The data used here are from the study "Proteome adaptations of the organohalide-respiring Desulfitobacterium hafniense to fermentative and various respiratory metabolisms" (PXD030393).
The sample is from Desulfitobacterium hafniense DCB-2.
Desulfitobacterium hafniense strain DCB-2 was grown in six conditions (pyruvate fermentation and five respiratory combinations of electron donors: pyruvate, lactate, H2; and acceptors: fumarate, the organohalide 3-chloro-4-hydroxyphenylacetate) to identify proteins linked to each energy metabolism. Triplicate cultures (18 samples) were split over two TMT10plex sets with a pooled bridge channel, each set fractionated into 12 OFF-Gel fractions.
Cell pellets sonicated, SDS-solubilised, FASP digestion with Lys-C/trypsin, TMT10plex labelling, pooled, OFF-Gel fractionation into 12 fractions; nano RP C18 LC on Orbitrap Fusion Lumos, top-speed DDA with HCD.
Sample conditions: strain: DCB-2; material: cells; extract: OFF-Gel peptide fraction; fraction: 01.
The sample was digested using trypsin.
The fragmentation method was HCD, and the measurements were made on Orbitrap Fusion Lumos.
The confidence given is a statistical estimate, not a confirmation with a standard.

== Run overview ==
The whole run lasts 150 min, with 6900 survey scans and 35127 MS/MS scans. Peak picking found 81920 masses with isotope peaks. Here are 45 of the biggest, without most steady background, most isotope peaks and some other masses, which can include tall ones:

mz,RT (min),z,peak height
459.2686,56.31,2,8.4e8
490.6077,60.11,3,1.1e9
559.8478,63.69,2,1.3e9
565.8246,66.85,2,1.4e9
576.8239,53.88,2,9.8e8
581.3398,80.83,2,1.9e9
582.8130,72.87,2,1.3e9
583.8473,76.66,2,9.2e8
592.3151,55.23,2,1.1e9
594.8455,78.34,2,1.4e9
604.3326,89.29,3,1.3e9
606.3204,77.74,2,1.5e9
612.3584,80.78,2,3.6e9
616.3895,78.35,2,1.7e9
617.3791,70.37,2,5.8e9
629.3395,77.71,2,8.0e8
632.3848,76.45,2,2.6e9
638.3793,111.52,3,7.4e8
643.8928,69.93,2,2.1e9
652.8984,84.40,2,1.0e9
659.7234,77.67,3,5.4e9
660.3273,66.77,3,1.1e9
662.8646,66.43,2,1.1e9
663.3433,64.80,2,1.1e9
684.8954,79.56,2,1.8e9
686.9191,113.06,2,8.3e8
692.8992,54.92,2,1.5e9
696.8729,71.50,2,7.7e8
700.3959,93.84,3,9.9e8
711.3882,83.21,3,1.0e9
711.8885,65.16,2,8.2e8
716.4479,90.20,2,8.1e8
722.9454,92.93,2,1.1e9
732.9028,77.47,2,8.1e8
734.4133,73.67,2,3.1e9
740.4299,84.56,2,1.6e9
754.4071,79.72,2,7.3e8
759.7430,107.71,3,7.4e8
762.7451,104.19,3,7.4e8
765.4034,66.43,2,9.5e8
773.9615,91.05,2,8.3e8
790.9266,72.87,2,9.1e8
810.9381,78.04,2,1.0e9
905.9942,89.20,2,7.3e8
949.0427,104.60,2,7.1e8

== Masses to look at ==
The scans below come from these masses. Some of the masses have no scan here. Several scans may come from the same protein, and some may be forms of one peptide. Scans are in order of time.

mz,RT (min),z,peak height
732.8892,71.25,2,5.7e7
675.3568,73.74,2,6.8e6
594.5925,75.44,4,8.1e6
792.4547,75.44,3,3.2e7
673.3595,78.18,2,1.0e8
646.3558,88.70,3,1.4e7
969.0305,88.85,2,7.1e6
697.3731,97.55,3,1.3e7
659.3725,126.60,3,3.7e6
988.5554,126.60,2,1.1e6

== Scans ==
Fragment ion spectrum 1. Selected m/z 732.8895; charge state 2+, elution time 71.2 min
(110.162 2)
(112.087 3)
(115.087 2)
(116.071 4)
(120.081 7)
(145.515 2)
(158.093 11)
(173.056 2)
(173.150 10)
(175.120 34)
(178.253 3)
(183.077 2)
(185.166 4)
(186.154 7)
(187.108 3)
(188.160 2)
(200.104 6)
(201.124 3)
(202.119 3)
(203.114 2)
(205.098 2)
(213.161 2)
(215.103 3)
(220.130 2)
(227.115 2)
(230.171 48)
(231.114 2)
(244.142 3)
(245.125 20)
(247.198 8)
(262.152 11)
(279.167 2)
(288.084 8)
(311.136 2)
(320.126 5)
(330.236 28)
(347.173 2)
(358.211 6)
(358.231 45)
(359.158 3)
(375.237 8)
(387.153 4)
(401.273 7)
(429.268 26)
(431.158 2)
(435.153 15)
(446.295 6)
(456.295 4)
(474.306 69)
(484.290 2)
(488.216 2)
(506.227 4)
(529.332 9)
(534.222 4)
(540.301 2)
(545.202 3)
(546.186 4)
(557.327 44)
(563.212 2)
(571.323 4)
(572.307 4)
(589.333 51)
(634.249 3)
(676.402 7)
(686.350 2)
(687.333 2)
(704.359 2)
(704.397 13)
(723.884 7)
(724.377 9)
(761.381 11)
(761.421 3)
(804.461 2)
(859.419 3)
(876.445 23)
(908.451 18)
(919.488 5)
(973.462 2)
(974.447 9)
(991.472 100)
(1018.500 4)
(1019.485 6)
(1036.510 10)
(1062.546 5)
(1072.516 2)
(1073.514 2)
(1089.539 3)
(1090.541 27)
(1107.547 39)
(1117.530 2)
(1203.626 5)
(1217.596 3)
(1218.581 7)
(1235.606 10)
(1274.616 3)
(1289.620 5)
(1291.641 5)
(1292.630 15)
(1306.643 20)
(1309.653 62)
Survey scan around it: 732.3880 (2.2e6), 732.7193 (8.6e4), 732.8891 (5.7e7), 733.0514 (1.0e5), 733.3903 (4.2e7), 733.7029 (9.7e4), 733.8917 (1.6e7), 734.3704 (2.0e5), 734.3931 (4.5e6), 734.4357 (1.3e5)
First choice: [TMT6plex]-QAQFGDDVISR
Reliability: 0.99
Source protein: Ferredoxin (Dhaf_2795, B8FXA0)
Peak annotations: 112.087 -> immonium R-NH3, 120.081 -> immonium F, 158.093 -> y1-NH3+, 173.056 -> int(GD), 175.120 -> y1+, 185.166 -> int(VI-CO), 187.108 -> int(DV-CO), 200.104 -> int(AQ), 201.124 -> int(IS), 205.098 -> int(FG), 213.161 -> int(VI), 215.103 -> int(DV), 230.171 -> tag ion, 244.142 -> y2-H2O+, 245.125 -> y2-NH3+, 262.152 -> y2+, 288.084 -> int(GDD), 320.126 -> int(FGD), 330.236 -> a1+, 347.173 -> int(AQF), 358.211 -> y3-NH3+, 358.231 -> b1+, 375.237 -> y3+, 387.153 -> int(GDDV), 401.273 -> a2+, 429.268 -> b2+, 435.153 -> int(FGDD), 456.295 -> y4-H2O+, 474.306 -> y4+, 529.332 -> a3+, 540.301 -> b3-NH3+, 557.327 -> b3+, 571.323 -> y5-H2O+, 572.307 -> y5-NH3+, 589.333 -> y5+, 676.402 -> a4+, 686.350 -> y6-H2O+, 687.333 -> y6-NH3+, 704.359 -> y6+, 704.397 -> b4+, 723.884 -> parent-H2O++, 724.377 -> parent-NH3++, 761.381 -> y7+, 761.421 -> b5+, 859.419 -> b6-NH3+, 876.445 -> b6+, 908.451 -> y8+, 973.462 -> b7-H2O+, 974.447 -> b7-NH3+, 991.472 -> b7+, 1018.500 -> y9-H2O+, 1019.485 -> y9-NH3+, 1036.510 -> y9+, 1062.546 -> a8+, 1073.514 -> b8-NH3+, 1089.539 -> y10-H2O+, 1090.541 -> b8+, 1107.547 -> y10+, 1203.626 -> b9+

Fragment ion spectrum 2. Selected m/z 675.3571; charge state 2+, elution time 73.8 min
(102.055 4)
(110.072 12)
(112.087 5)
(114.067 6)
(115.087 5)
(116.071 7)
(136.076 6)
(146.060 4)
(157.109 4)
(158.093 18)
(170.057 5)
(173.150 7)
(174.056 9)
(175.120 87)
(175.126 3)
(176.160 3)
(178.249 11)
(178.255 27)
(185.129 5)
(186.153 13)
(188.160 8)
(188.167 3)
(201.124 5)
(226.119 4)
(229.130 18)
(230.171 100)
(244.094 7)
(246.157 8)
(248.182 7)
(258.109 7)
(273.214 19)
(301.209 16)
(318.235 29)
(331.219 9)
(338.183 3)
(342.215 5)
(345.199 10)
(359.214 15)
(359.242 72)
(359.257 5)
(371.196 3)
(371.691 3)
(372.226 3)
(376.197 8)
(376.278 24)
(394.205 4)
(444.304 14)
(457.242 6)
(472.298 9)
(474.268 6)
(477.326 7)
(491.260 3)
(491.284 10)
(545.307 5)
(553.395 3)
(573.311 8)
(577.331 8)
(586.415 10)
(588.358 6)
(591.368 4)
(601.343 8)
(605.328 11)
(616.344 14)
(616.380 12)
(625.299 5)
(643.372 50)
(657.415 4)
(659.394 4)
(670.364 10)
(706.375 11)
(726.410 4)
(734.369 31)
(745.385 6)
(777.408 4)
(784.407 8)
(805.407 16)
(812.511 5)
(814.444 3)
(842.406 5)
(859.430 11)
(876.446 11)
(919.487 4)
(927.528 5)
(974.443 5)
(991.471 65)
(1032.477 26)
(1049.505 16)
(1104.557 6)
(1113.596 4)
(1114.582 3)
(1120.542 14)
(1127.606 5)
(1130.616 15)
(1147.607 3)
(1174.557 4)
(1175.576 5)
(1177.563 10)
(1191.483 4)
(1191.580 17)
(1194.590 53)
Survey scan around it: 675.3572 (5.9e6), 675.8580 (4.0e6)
First choice: [TMT6plex]-AW[Trp->Kynurenin]NEAADLAR
Reliability: 0.90
Source protein: Ferredoxin (Dhaf_2795, B8FXA0)
Peak annotations: 102.055 -> immonium E, 112.087 -> immonium R-NH3, 157.109 -> y1-H2O+, 158.093 -> y1-NH3+, 175.120 -> y1+, 185.129 -> int(LA), 229.130 -> y2-NH3+, 230.171 -> tag ion, 244.094 -> int(NE), 246.157 -> y2+, 258.109 -> int(AAD), 273.214 -> a1+, 301.209 -> b1+, 342.215 -> y3-NH3+, 359.242 -> y3+, 371.196 -> int(AADL), 457.242 -> y4-NH3+, 474.268 -> y4+, 491.284 -> b2+, 545.307 -> y5+, 577.331 -> a3+, 605.328 -> b3+, 616.344 -> y6+, 706.375 -> a4+, 734.369 -> b4+, 745.385 -> y7+, 777.408 -> a5+, 805.407 -> b5+, 842.406 -> y8-NH3+, 859.430 -> y8+, 876.446 -> b6+, 974.443 -> b7-NH3+, 991.471 -> b7+, 1032.477 -> y9-NH3+, 1049.505 -> y9+, 1104.557 -> b8+

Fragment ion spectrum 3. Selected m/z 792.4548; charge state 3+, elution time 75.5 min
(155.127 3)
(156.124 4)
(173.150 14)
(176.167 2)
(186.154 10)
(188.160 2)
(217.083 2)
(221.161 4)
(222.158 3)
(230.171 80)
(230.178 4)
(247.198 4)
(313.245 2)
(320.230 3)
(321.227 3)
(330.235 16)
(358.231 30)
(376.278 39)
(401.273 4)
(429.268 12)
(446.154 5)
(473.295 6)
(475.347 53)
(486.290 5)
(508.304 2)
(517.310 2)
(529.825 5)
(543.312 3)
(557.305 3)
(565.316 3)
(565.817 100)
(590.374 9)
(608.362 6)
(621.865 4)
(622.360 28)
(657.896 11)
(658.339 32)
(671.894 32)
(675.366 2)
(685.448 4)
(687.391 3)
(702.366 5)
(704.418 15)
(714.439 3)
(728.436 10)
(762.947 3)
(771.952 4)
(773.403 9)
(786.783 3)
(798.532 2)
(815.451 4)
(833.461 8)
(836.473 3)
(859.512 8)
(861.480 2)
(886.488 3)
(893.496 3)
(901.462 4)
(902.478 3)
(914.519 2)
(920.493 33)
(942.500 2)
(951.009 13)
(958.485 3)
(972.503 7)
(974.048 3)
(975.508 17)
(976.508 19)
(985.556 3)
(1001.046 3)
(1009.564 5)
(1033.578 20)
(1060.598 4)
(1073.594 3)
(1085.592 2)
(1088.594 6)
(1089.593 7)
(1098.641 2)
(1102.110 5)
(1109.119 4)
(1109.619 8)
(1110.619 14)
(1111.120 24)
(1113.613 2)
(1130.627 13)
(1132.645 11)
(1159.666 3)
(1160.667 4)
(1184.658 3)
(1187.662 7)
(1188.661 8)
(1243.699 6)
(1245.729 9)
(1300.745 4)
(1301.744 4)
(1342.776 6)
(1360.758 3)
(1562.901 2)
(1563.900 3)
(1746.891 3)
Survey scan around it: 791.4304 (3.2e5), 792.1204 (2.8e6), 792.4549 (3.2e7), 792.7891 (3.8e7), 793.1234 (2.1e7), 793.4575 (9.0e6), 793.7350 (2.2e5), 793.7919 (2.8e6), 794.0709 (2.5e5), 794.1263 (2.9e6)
First choice: [TMT6plex]-QAGGDK[TMT6plex]DIVISENDVK[TMT6plex]
Reliability: 0.99
Source protein: Ferredoxin (Dhaf_2795, B8FXA0)
Peak annotations: 217.083 -> int(SE), 230.171 -> tag ion, 330.235 -> a1+, 358.231 -> b1+, 376.278 -> y1+, 401.273 -> a2+, 429.268 -> b2+, 446.154 -> int(SEND), 473.295 -> int(DK[TMT6plex]), 475.347 -> y2+, 486.290 -> b3+, 508.304 -> b6++, 543.312 -> b4+, 557.305 -> b7-NH3++, 565.817 -> b7++, 590.374 -> y3+, 622.360 -> b8++, 658.339 -> b5+, 671.894 -> b9++, 685.448 -> int(K[TMT6plex]DIV), 687.391 -> y4-NH3+, 704.418 -> y4+, 728.436 -> b10++, 762.947 -> b11-H2O++, 771.952 -> b11++, 786.783 -> parent-NH3+++, 815.451 -> y5-H2O+, 833.461 -> y5+, 836.473 -> b12++, 859.512 -> y11++, 893.496 -> b13++, 902.478 -> y6-H2O+, 920.493 -> y6+, 942.500 -> b14-NH3++, 951.009 -> b14++, 974.048 -> y14++, 1001.046 -> y15-NH3++, 1009.564 -> y15++, 1033.578 -> y7+, 1130.627 -> b7+, 1132.645 -> y8+, 1245.729 -> y9+, 1342.776 -> b9+, 1360.758 -> y10+

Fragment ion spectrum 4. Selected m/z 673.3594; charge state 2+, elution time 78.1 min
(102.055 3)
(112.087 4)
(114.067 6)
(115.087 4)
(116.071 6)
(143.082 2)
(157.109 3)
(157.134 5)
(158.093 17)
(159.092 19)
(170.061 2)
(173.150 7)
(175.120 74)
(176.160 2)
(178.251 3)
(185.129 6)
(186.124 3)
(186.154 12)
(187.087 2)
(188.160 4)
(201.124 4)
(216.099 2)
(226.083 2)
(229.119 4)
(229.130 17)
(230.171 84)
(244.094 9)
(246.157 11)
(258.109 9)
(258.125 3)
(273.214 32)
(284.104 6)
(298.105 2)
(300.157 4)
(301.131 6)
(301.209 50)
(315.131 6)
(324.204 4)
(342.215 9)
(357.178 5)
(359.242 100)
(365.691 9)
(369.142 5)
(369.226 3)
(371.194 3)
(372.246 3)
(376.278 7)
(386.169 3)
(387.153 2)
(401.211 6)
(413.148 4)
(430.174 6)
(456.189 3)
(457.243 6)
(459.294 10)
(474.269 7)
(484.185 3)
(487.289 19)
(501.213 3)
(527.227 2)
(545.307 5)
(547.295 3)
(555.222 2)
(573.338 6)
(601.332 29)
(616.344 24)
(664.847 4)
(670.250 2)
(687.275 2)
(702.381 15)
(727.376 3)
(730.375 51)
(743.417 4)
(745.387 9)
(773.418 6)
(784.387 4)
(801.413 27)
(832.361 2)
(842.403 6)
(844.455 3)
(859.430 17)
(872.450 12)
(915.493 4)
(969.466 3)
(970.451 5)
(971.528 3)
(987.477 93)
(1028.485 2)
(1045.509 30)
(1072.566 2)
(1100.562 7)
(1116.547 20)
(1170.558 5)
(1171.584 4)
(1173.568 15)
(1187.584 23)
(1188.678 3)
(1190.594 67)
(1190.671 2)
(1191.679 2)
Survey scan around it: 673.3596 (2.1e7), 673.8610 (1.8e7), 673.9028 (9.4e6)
Against scan 2, the neutral mass is about 4.00 Da lighter. The peaks in common include that scan's y1+, y2+, y3+, y4+, y5+, y6+, y7+ and y8+. Moved by the same mass: that scan's b2+ to 487.289, b3+ to 601.332, b4+ to 730.375, b5+ to 801.413, b6+ to 872.450.
First choice: [TMT6plex]-AWNEAADLAR
Reliability: 0.99
Source protein: Ferredoxin (Dhaf_2795, B8FXA0)
Peak annotations: 102.055 -> immonium E, 112.087 -> immonium R-NH3, 115.087 -> int(AA-CO), 143.082 -> int(AA), 157.109 -> y1-H2O+, 157.134 -> int(LA-CO), 158.093 -> y1-NH3+, 159.092 -> immonium W, 175.120 -> y1+, 185.129 -> int(LA), 201.124 -> int(DL-CO), 216.099 -> int(NE-CO), 226.083 -> int(NE-H2O), 229.119 -> int(DL), 229.130 -> y2-NH3+, 230.171 -> tag ion, 244.094 -> int(NE), 246.157 -> y2+, 258.109 -> int(AAD), 273.214 -> a1+, 300.157 -> int(ADL), 301.131 -> int(WN), 301.209 -> b1+, 315.131 -> int(NEA), 342.215 -> y3-NH3+, 359.242 -> y3+, 371.194 -> int(AADL), 386.169 -> int(NEAA), 387.153 -> int(EAAD), 430.174 -> int(WNE), 457.243 -> y4-NH3+, 459.294 -> a2+, 474.269 -> y4+, 487.289 -> b2+, 501.213 -> int(WNEA), 545.307 -> y5+, 573.338 -> a3+, 601.332 -> b3+, 616.344 -> y6+, 664.847 -> parent-NH3++, 702.381 -> a4+, 727.376 -> y7-H2O+, 730.375 -> b4+, 745.387 -> y7+, 773.418 -> a5+, 784.387 -> b5-NH3+, 801.413 -> b5+, 842.403 -> y8-NH3+, 844.455 -> a6+, 859.430 -> y8+, 872.450 -> b6+, 969.466 -> b7-H2O+, 970.451 -> b7-NH3+, 987.477 -> b7+, 1028.485 -> y9-NH3+, 1045.509 -> y9+, 1072.566 -> a8+, 1100.562 -> b8+

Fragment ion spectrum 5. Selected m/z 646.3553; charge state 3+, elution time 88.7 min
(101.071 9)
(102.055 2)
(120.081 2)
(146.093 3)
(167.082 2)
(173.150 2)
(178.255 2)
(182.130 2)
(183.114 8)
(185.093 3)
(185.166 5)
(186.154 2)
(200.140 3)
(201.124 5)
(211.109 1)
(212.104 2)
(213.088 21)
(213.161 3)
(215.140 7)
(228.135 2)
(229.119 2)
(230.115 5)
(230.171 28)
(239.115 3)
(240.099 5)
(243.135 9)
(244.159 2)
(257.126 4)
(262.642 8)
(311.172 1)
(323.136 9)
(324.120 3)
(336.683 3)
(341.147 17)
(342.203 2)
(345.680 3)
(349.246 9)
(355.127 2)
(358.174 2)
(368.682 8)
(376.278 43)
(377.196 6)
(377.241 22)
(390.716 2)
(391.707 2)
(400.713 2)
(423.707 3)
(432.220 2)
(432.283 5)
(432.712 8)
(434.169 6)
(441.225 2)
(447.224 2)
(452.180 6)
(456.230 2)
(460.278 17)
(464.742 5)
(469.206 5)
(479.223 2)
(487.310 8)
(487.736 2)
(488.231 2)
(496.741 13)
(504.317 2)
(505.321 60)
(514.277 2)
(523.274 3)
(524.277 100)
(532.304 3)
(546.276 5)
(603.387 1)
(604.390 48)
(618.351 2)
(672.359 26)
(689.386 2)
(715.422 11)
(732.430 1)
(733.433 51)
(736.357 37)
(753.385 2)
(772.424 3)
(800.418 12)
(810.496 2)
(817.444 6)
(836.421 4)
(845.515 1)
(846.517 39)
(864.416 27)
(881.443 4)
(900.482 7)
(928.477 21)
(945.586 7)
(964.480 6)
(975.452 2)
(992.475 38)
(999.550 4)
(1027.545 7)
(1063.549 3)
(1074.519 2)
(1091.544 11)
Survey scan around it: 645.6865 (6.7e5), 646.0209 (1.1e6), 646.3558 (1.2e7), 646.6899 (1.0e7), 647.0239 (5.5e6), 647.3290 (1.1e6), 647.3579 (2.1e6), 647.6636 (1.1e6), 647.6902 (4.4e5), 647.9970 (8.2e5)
First choice: [TMT6plex]-FM[Oxidation]PDQQVIEVEK[TMT6plex]
Reliability: 0.99
Source protein: Ferredoxin (Dhaf_2795, B8FXA0)
Peak annotations: 101.071 -> immonium Q, 102.055 -> immonium E, 120.081 -> immonium F, 185.093 -> int(PD-CO), 185.166 -> int(VI-CO), 200.140 -> int(QV-CO), 201.124 -> int(EV-CO), 211.109 -> int(EV-H2O), 213.088 -> int(PD), 213.161 -> int(VI), 215.140 -> int(IE-CO), 228.135 -> int(QV), 229.119 -> int(EV), 230.171 -> tag ion, 243.135 -> int(IE), 244.159 -> y2-H2O++, 257.126 -> int(QQ), 341.147 -> int(PDQ), 342.203 -> int(VIE), 349.246 -> a1+, 376.278 -> y1+, 377.241 -> b1+, 460.278 -> b2-CH4SO+, 469.206 -> int(PDQQ), 487.310 -> y2-H2O+, 505.321 -> y2+, 524.277 -> b2+, 604.390 -> y3+, 672.359 -> b4-CH4SO+, 715.422 -> y4-H2O+, 733.433 -> y4+, 736.357 -> b4+, 800.418 -> b5-CH4SO+, 836.421 -> a5+, 846.517 -> y5+, 864.416 -> b5+, 928.477 -> b6-CH4SO+, 945.586 -> y6+, 964.480 -> a6+, 975.452 -> b6-NH3+, 992.475 -> b6+, 1027.545 -> b7-CH4SO+, 1063.549 -> a7+, 1074.519 -> b7-NH3+, 1091.544 -> b7+

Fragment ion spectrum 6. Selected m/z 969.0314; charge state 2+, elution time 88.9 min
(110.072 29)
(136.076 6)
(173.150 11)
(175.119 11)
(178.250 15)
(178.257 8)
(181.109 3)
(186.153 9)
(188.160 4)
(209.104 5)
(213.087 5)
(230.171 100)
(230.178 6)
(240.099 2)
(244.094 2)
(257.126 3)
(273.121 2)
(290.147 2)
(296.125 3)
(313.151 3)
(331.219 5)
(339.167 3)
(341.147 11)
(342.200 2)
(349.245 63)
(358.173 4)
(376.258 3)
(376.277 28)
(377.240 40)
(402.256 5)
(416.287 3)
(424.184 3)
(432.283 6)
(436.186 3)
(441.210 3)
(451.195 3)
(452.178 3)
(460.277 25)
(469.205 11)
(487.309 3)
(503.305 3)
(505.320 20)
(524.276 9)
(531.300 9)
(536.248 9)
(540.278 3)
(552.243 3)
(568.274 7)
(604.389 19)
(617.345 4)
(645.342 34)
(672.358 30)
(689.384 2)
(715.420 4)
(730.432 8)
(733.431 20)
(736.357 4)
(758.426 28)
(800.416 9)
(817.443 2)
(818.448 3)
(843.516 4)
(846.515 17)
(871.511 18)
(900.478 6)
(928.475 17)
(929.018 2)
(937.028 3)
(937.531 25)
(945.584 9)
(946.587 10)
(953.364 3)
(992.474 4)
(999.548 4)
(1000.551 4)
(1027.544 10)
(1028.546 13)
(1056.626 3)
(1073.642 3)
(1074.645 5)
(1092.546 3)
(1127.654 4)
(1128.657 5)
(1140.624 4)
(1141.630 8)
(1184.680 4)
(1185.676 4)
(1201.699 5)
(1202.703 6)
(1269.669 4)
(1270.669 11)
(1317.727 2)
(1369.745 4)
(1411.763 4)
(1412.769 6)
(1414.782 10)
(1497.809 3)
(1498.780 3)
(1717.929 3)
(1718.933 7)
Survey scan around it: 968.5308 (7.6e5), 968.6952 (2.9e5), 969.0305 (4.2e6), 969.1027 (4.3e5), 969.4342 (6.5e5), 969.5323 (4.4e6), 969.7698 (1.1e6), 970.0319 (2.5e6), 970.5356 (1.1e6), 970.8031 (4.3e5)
Same neutral mass as scan 5, at another charge and at about the same time. The peaks in common include that scan's b4+, b6+, y1+, y2+, y3+, y4+, y5+ and y6+.
First choice: [TMT6plex]-FM[Oxidation]PDQQVIEVEK[TMT6plex]
Reliability: 0.99
Source protein: Ferredoxin (Dhaf_2795, B8FXA0)
Peak annotations: 230.171 -> tag ion, 341.147 -> int(PDQ), 342.200 -> int(VIE), 349.245 -> a1+, 376.277 -> y1+, 377.240 -> b1+, 460.277 -> b2-CH4SO+, 469.205 -> int(PDQQ), 487.309 -> y2-H2O+, 505.320 -> y2+, 524.276 -> b2+, 568.274 -> int(PDQQV), 604.389 -> y3+, 672.358 -> b4-CH4SO+, 715.420 -> y4-H2O+, 733.431 -> y4+, 736.357 -> b4+, 800.416 -> b5-CH4SO+, 846.515 -> y5+, 928.475 -> b6-CH4SO+, 937.028 -> parent-CH4SO++, 945.584 -> y6+, 946.587 -> y6+ isotope, 992.474 -> b6+, 1027.544 -> b7-CH4SO+, 1056.626 -> y7-NH3+, 1073.642 -> y7+, 1140.624 -> b8-CH4SO+, 1184.680 -> y8-NH3+, 1185.676 -> y8-NH3+ isotope, 1201.699 -> y8+, 1202.703 -> y8+ isotope, 1269.669 -> b9-CH4SO+

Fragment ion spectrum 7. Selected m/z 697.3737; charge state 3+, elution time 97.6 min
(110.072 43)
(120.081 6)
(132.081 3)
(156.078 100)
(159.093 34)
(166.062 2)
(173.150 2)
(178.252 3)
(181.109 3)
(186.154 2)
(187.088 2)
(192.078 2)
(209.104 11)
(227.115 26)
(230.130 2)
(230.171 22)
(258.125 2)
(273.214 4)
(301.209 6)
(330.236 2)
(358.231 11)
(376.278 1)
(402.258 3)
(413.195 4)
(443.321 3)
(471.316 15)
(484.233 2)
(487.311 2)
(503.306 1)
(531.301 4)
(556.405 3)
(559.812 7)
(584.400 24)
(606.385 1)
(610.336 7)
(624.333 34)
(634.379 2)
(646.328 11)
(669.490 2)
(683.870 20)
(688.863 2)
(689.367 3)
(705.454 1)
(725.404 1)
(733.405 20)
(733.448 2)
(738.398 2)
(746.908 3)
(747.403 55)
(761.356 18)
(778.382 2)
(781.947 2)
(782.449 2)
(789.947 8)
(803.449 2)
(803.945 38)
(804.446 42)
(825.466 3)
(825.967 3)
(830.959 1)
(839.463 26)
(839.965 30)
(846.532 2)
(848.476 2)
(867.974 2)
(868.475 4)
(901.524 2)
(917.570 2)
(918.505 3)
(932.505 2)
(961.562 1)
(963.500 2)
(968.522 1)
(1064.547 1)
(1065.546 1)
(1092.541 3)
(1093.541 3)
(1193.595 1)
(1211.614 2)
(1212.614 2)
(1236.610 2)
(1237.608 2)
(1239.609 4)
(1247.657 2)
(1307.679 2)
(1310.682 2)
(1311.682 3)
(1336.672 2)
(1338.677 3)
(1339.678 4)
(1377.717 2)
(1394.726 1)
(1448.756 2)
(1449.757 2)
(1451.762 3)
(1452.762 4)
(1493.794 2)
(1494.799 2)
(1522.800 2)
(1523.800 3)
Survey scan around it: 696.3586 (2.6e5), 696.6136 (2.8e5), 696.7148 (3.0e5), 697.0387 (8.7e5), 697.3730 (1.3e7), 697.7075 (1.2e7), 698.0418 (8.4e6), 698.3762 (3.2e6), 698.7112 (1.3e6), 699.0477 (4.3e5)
First choice: [TMT6plex]-ATEDDK[TMT6plex]EFVLAWAH
Reliability: 0.99
Source protein: Ferredoxin (Dhaf_2795, B8FXA0)
Peak annotations: 110.072 -> immonium H, 120.081 -> immonium F, 156.078 -> y1+, 159.093 -> immonium W, 209.104 -> y2-H2O+, 227.115 -> y2+, 230.130 -> int(AW-CO), 230.171 -> tag ion, 258.125 -> int(AW), 273.214 -> a1+, 301.209 -> b1+, 402.258 -> b2+, 413.195 -> y3+, 484.233 -> y4+, 487.311 -> int(K[TMT6plex]E), 503.306 -> a3+, 531.301 -> b3+, 559.812 -> b6++, 624.333 -> b7++, 634.379 -> int(K[TMT6plex]EF), 646.328 -> b4+, 688.863 -> b8-H2O++, 689.367 -> b8-H2O++ isotope, 733.448 -> int(K[TMT6plex]EFV), 738.398 -> b9-H2O++, 747.403 -> b9++, 761.356 -> b5+, 803.945 -> b10++, 804.446 -> b10++ isotope, 839.463 -> b11++, 839.965 -> b11++ isotope, 932.505 -> b12++, 1247.657 -> b7+, 1394.726 -> b8+, 1493.794 -> b9+, 1494.799 -> b9+ isotope

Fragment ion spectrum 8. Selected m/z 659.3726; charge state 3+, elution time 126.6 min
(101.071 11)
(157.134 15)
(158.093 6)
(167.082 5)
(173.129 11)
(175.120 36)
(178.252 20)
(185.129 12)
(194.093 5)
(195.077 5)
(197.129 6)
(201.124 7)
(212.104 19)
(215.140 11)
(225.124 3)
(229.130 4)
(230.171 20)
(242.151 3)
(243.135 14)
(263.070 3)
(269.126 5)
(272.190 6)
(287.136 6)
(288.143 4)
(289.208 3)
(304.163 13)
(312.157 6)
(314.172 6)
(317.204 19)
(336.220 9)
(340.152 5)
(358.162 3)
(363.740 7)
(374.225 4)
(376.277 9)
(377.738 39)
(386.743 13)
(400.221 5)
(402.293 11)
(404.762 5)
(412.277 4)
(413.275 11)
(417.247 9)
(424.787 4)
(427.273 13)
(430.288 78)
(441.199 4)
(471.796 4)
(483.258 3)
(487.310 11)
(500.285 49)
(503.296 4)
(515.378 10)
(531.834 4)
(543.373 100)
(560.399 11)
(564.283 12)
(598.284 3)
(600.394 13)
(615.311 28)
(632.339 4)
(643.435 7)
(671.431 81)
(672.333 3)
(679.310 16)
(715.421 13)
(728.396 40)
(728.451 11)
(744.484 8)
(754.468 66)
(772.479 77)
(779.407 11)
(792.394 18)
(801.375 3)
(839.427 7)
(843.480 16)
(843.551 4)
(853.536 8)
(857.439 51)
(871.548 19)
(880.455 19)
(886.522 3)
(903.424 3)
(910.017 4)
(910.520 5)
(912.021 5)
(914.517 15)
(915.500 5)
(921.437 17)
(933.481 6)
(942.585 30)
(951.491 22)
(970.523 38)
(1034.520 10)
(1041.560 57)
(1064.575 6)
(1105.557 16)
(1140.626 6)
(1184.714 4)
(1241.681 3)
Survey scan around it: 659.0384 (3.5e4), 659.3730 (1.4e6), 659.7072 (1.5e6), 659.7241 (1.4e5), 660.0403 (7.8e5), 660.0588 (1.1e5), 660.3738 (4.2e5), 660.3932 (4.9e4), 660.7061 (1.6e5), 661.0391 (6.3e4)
First choice: [TMT6plex]-SLLQTVALEIDM[Oxidation]IER
Reliability: 0.99
Source protein: Ferredoxin (Dhaf_2795, B8FXA0)
Peak annotations: 101.071 -> immonium Q, 157.134 -> int(AL-CO), 158.093 -> y1-NH3+, 173.129 -> int(TV-CO), 175.120 -> y1+, 185.129 -> int(AL), 201.124 -> int(TV), 215.140 -> int(LE-CO), 225.124 -> int(LE-H2O), 230.171 -> tag ion, 242.151 -> int(LQ), 243.135 -> int(LE), 263.070 -> int(DM[Oxidation]), 287.136 -> y2-NH3+, 289.208 -> a1+, 304.163 -> y2+, 314.172 -> int(ALE), 317.204 -> b1+, 340.152 -> int(EID-H2O), 358.162 -> int(EID), 400.221 -> y3-NH3+, 402.293 -> a2+, 412.277 -> b2-H2O+, 417.247 -> y3+, 430.288 -> b2+, 500.285 -> y4-CH4SO+, 515.378 -> a3+, 543.373 -> b3+, 564.283 -> y4+, 615.311 -> y5-CH4SO+, 643.435 -> a4+, 671.431 -> b4+, 679.310 -> y5+, 728.396 -> y6-CH4SO+, 744.484 -> a5+, 754.468 -> b5-H2O+, 772.479 -> b5+, 792.394 -> y6+, 843.551 -> a6+, 853.536 -> b6-H2O+, 857.439 -> y7-CH4SO+, 871.548 -> b6+, 903.424 -> y7-H2O+, 921.437 -> y7+, 942.585 -> b7+, 970.523 -> y8-CH4SO+, 1034.520 -> y8+, 1041.560 -> y9-CH4SO+, 1105.557 -> y9+, 1140.626 -> y10-CH4SO+, 1184.714 -> b9+, 1241.681 -> y11-CH4SO+

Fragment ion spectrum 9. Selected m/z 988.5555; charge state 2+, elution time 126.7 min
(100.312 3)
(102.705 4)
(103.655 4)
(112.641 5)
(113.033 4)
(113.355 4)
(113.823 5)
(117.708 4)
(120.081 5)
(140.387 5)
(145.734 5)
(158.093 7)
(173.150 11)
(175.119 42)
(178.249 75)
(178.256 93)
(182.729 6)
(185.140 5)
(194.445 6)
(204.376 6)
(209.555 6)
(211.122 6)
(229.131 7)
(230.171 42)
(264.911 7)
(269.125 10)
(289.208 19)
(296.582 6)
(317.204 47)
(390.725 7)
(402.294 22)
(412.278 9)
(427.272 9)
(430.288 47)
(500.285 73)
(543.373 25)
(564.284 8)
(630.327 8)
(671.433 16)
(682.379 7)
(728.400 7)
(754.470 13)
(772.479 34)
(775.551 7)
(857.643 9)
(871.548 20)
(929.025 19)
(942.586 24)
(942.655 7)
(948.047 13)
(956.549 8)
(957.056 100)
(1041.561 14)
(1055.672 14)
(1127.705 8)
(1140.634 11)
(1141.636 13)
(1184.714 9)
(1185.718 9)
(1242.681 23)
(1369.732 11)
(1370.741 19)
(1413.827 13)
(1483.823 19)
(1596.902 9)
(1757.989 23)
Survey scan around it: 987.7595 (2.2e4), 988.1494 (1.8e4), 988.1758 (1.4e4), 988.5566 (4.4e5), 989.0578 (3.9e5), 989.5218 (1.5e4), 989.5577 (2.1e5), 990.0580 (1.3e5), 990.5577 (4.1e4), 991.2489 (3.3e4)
Same neutral mass as scan 8, at another charge and at about the same time. Shared peaks include scan 8's b3+, b4+, b5+, b6+, b7+, b9+, y1+ and y4+.
First choice: [TMT6plex]-SLLQTVALEIDM[Oxidation]IER
Reliability: 0.99
Source protein: Ferredoxin (Dhaf_2795, B8FXA0)
Peak annotations: 158.093 -> y1-NH3+, 175.119 -> y1+, 230.171 -> tag ion, 289.208 -> a1+, 317.204 -> b1+, 402.294 -> a2+, 412.278 -> b2-H2O+, 430.288 -> b2+, 500.285 -> y4-CH4SO+, 543.373 -> b3+, 564.284 -> y4+, 671.433 -> b4+, 728.400 -> y6-CH4SO+, 754.470 -> b5-H2O+, 772.479 -> b5+, 871.548 -> b6+, 942.586 -> b7+, 956.549 -> parent-CH4SO++, 1041.561 -> y9-CH4SO+, 1055.672 -> b8+, 1140.634 -> y10-CH4SO+, 1141.636 -> y10-CH4SO+ isotope, 1184.714 -> b9+, 1185.718 -> b9+ isotope, 1369.732 -> y12-CH4SO+

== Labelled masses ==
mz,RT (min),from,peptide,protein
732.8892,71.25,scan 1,[TMT6plex]-QAQFGDDVISR,Ferredoxin (B8FXA0)
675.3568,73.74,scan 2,[TMT6plex]-AW[Trp->Kynurenin]NEAADLAR,Ferredoxin (B8FXA0)
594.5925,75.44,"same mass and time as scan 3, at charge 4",[TMT6plex]-QAGGDK[TMT6plex]DIVISENDVK[TMT6plex],Ferredoxin (B8FXA0)
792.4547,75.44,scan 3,[TMT6plex]-QAGGDK[TMT6plex]DIVISENDVK[TMT6plex],Ferredoxin (B8FXA0)
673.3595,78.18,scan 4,[TMT6plex]-AWNEAADLAR,Ferredoxin (B8FXA0)
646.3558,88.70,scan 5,[TMT6plex]-FM[Oxidation]PDQQVIEVEK[TMT6plex],Ferredoxin (B8FXA0)
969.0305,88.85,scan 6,[TMT6plex]-FM[Oxidation]PDQQVIEVEK[TMT6plex],Ferredoxin (B8FXA0)
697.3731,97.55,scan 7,[TMT6plex]-ATEDDK[TMT6plex]EFVLAWAH,Ferredoxin (B8FXA0)
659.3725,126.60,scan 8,[TMT6plex]-SLLQTVALEIDM[Oxidation]IER,Ferredoxin (B8FXA0)
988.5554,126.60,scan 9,[TMT6plex]-SLLQTVALEIDM[Oxidation]IER,Ferredoxin (B8FXA0)

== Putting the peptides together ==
- Scans 1, 2, 3, 4, 5, 6, 7, 8 and 9: 6 peptides of Ferredoxin (Dhaf_2795, B8FXA0). These scans cover residues 8-19, 242-252, 483-512, 527-541 and 591-600 of its 638 residues.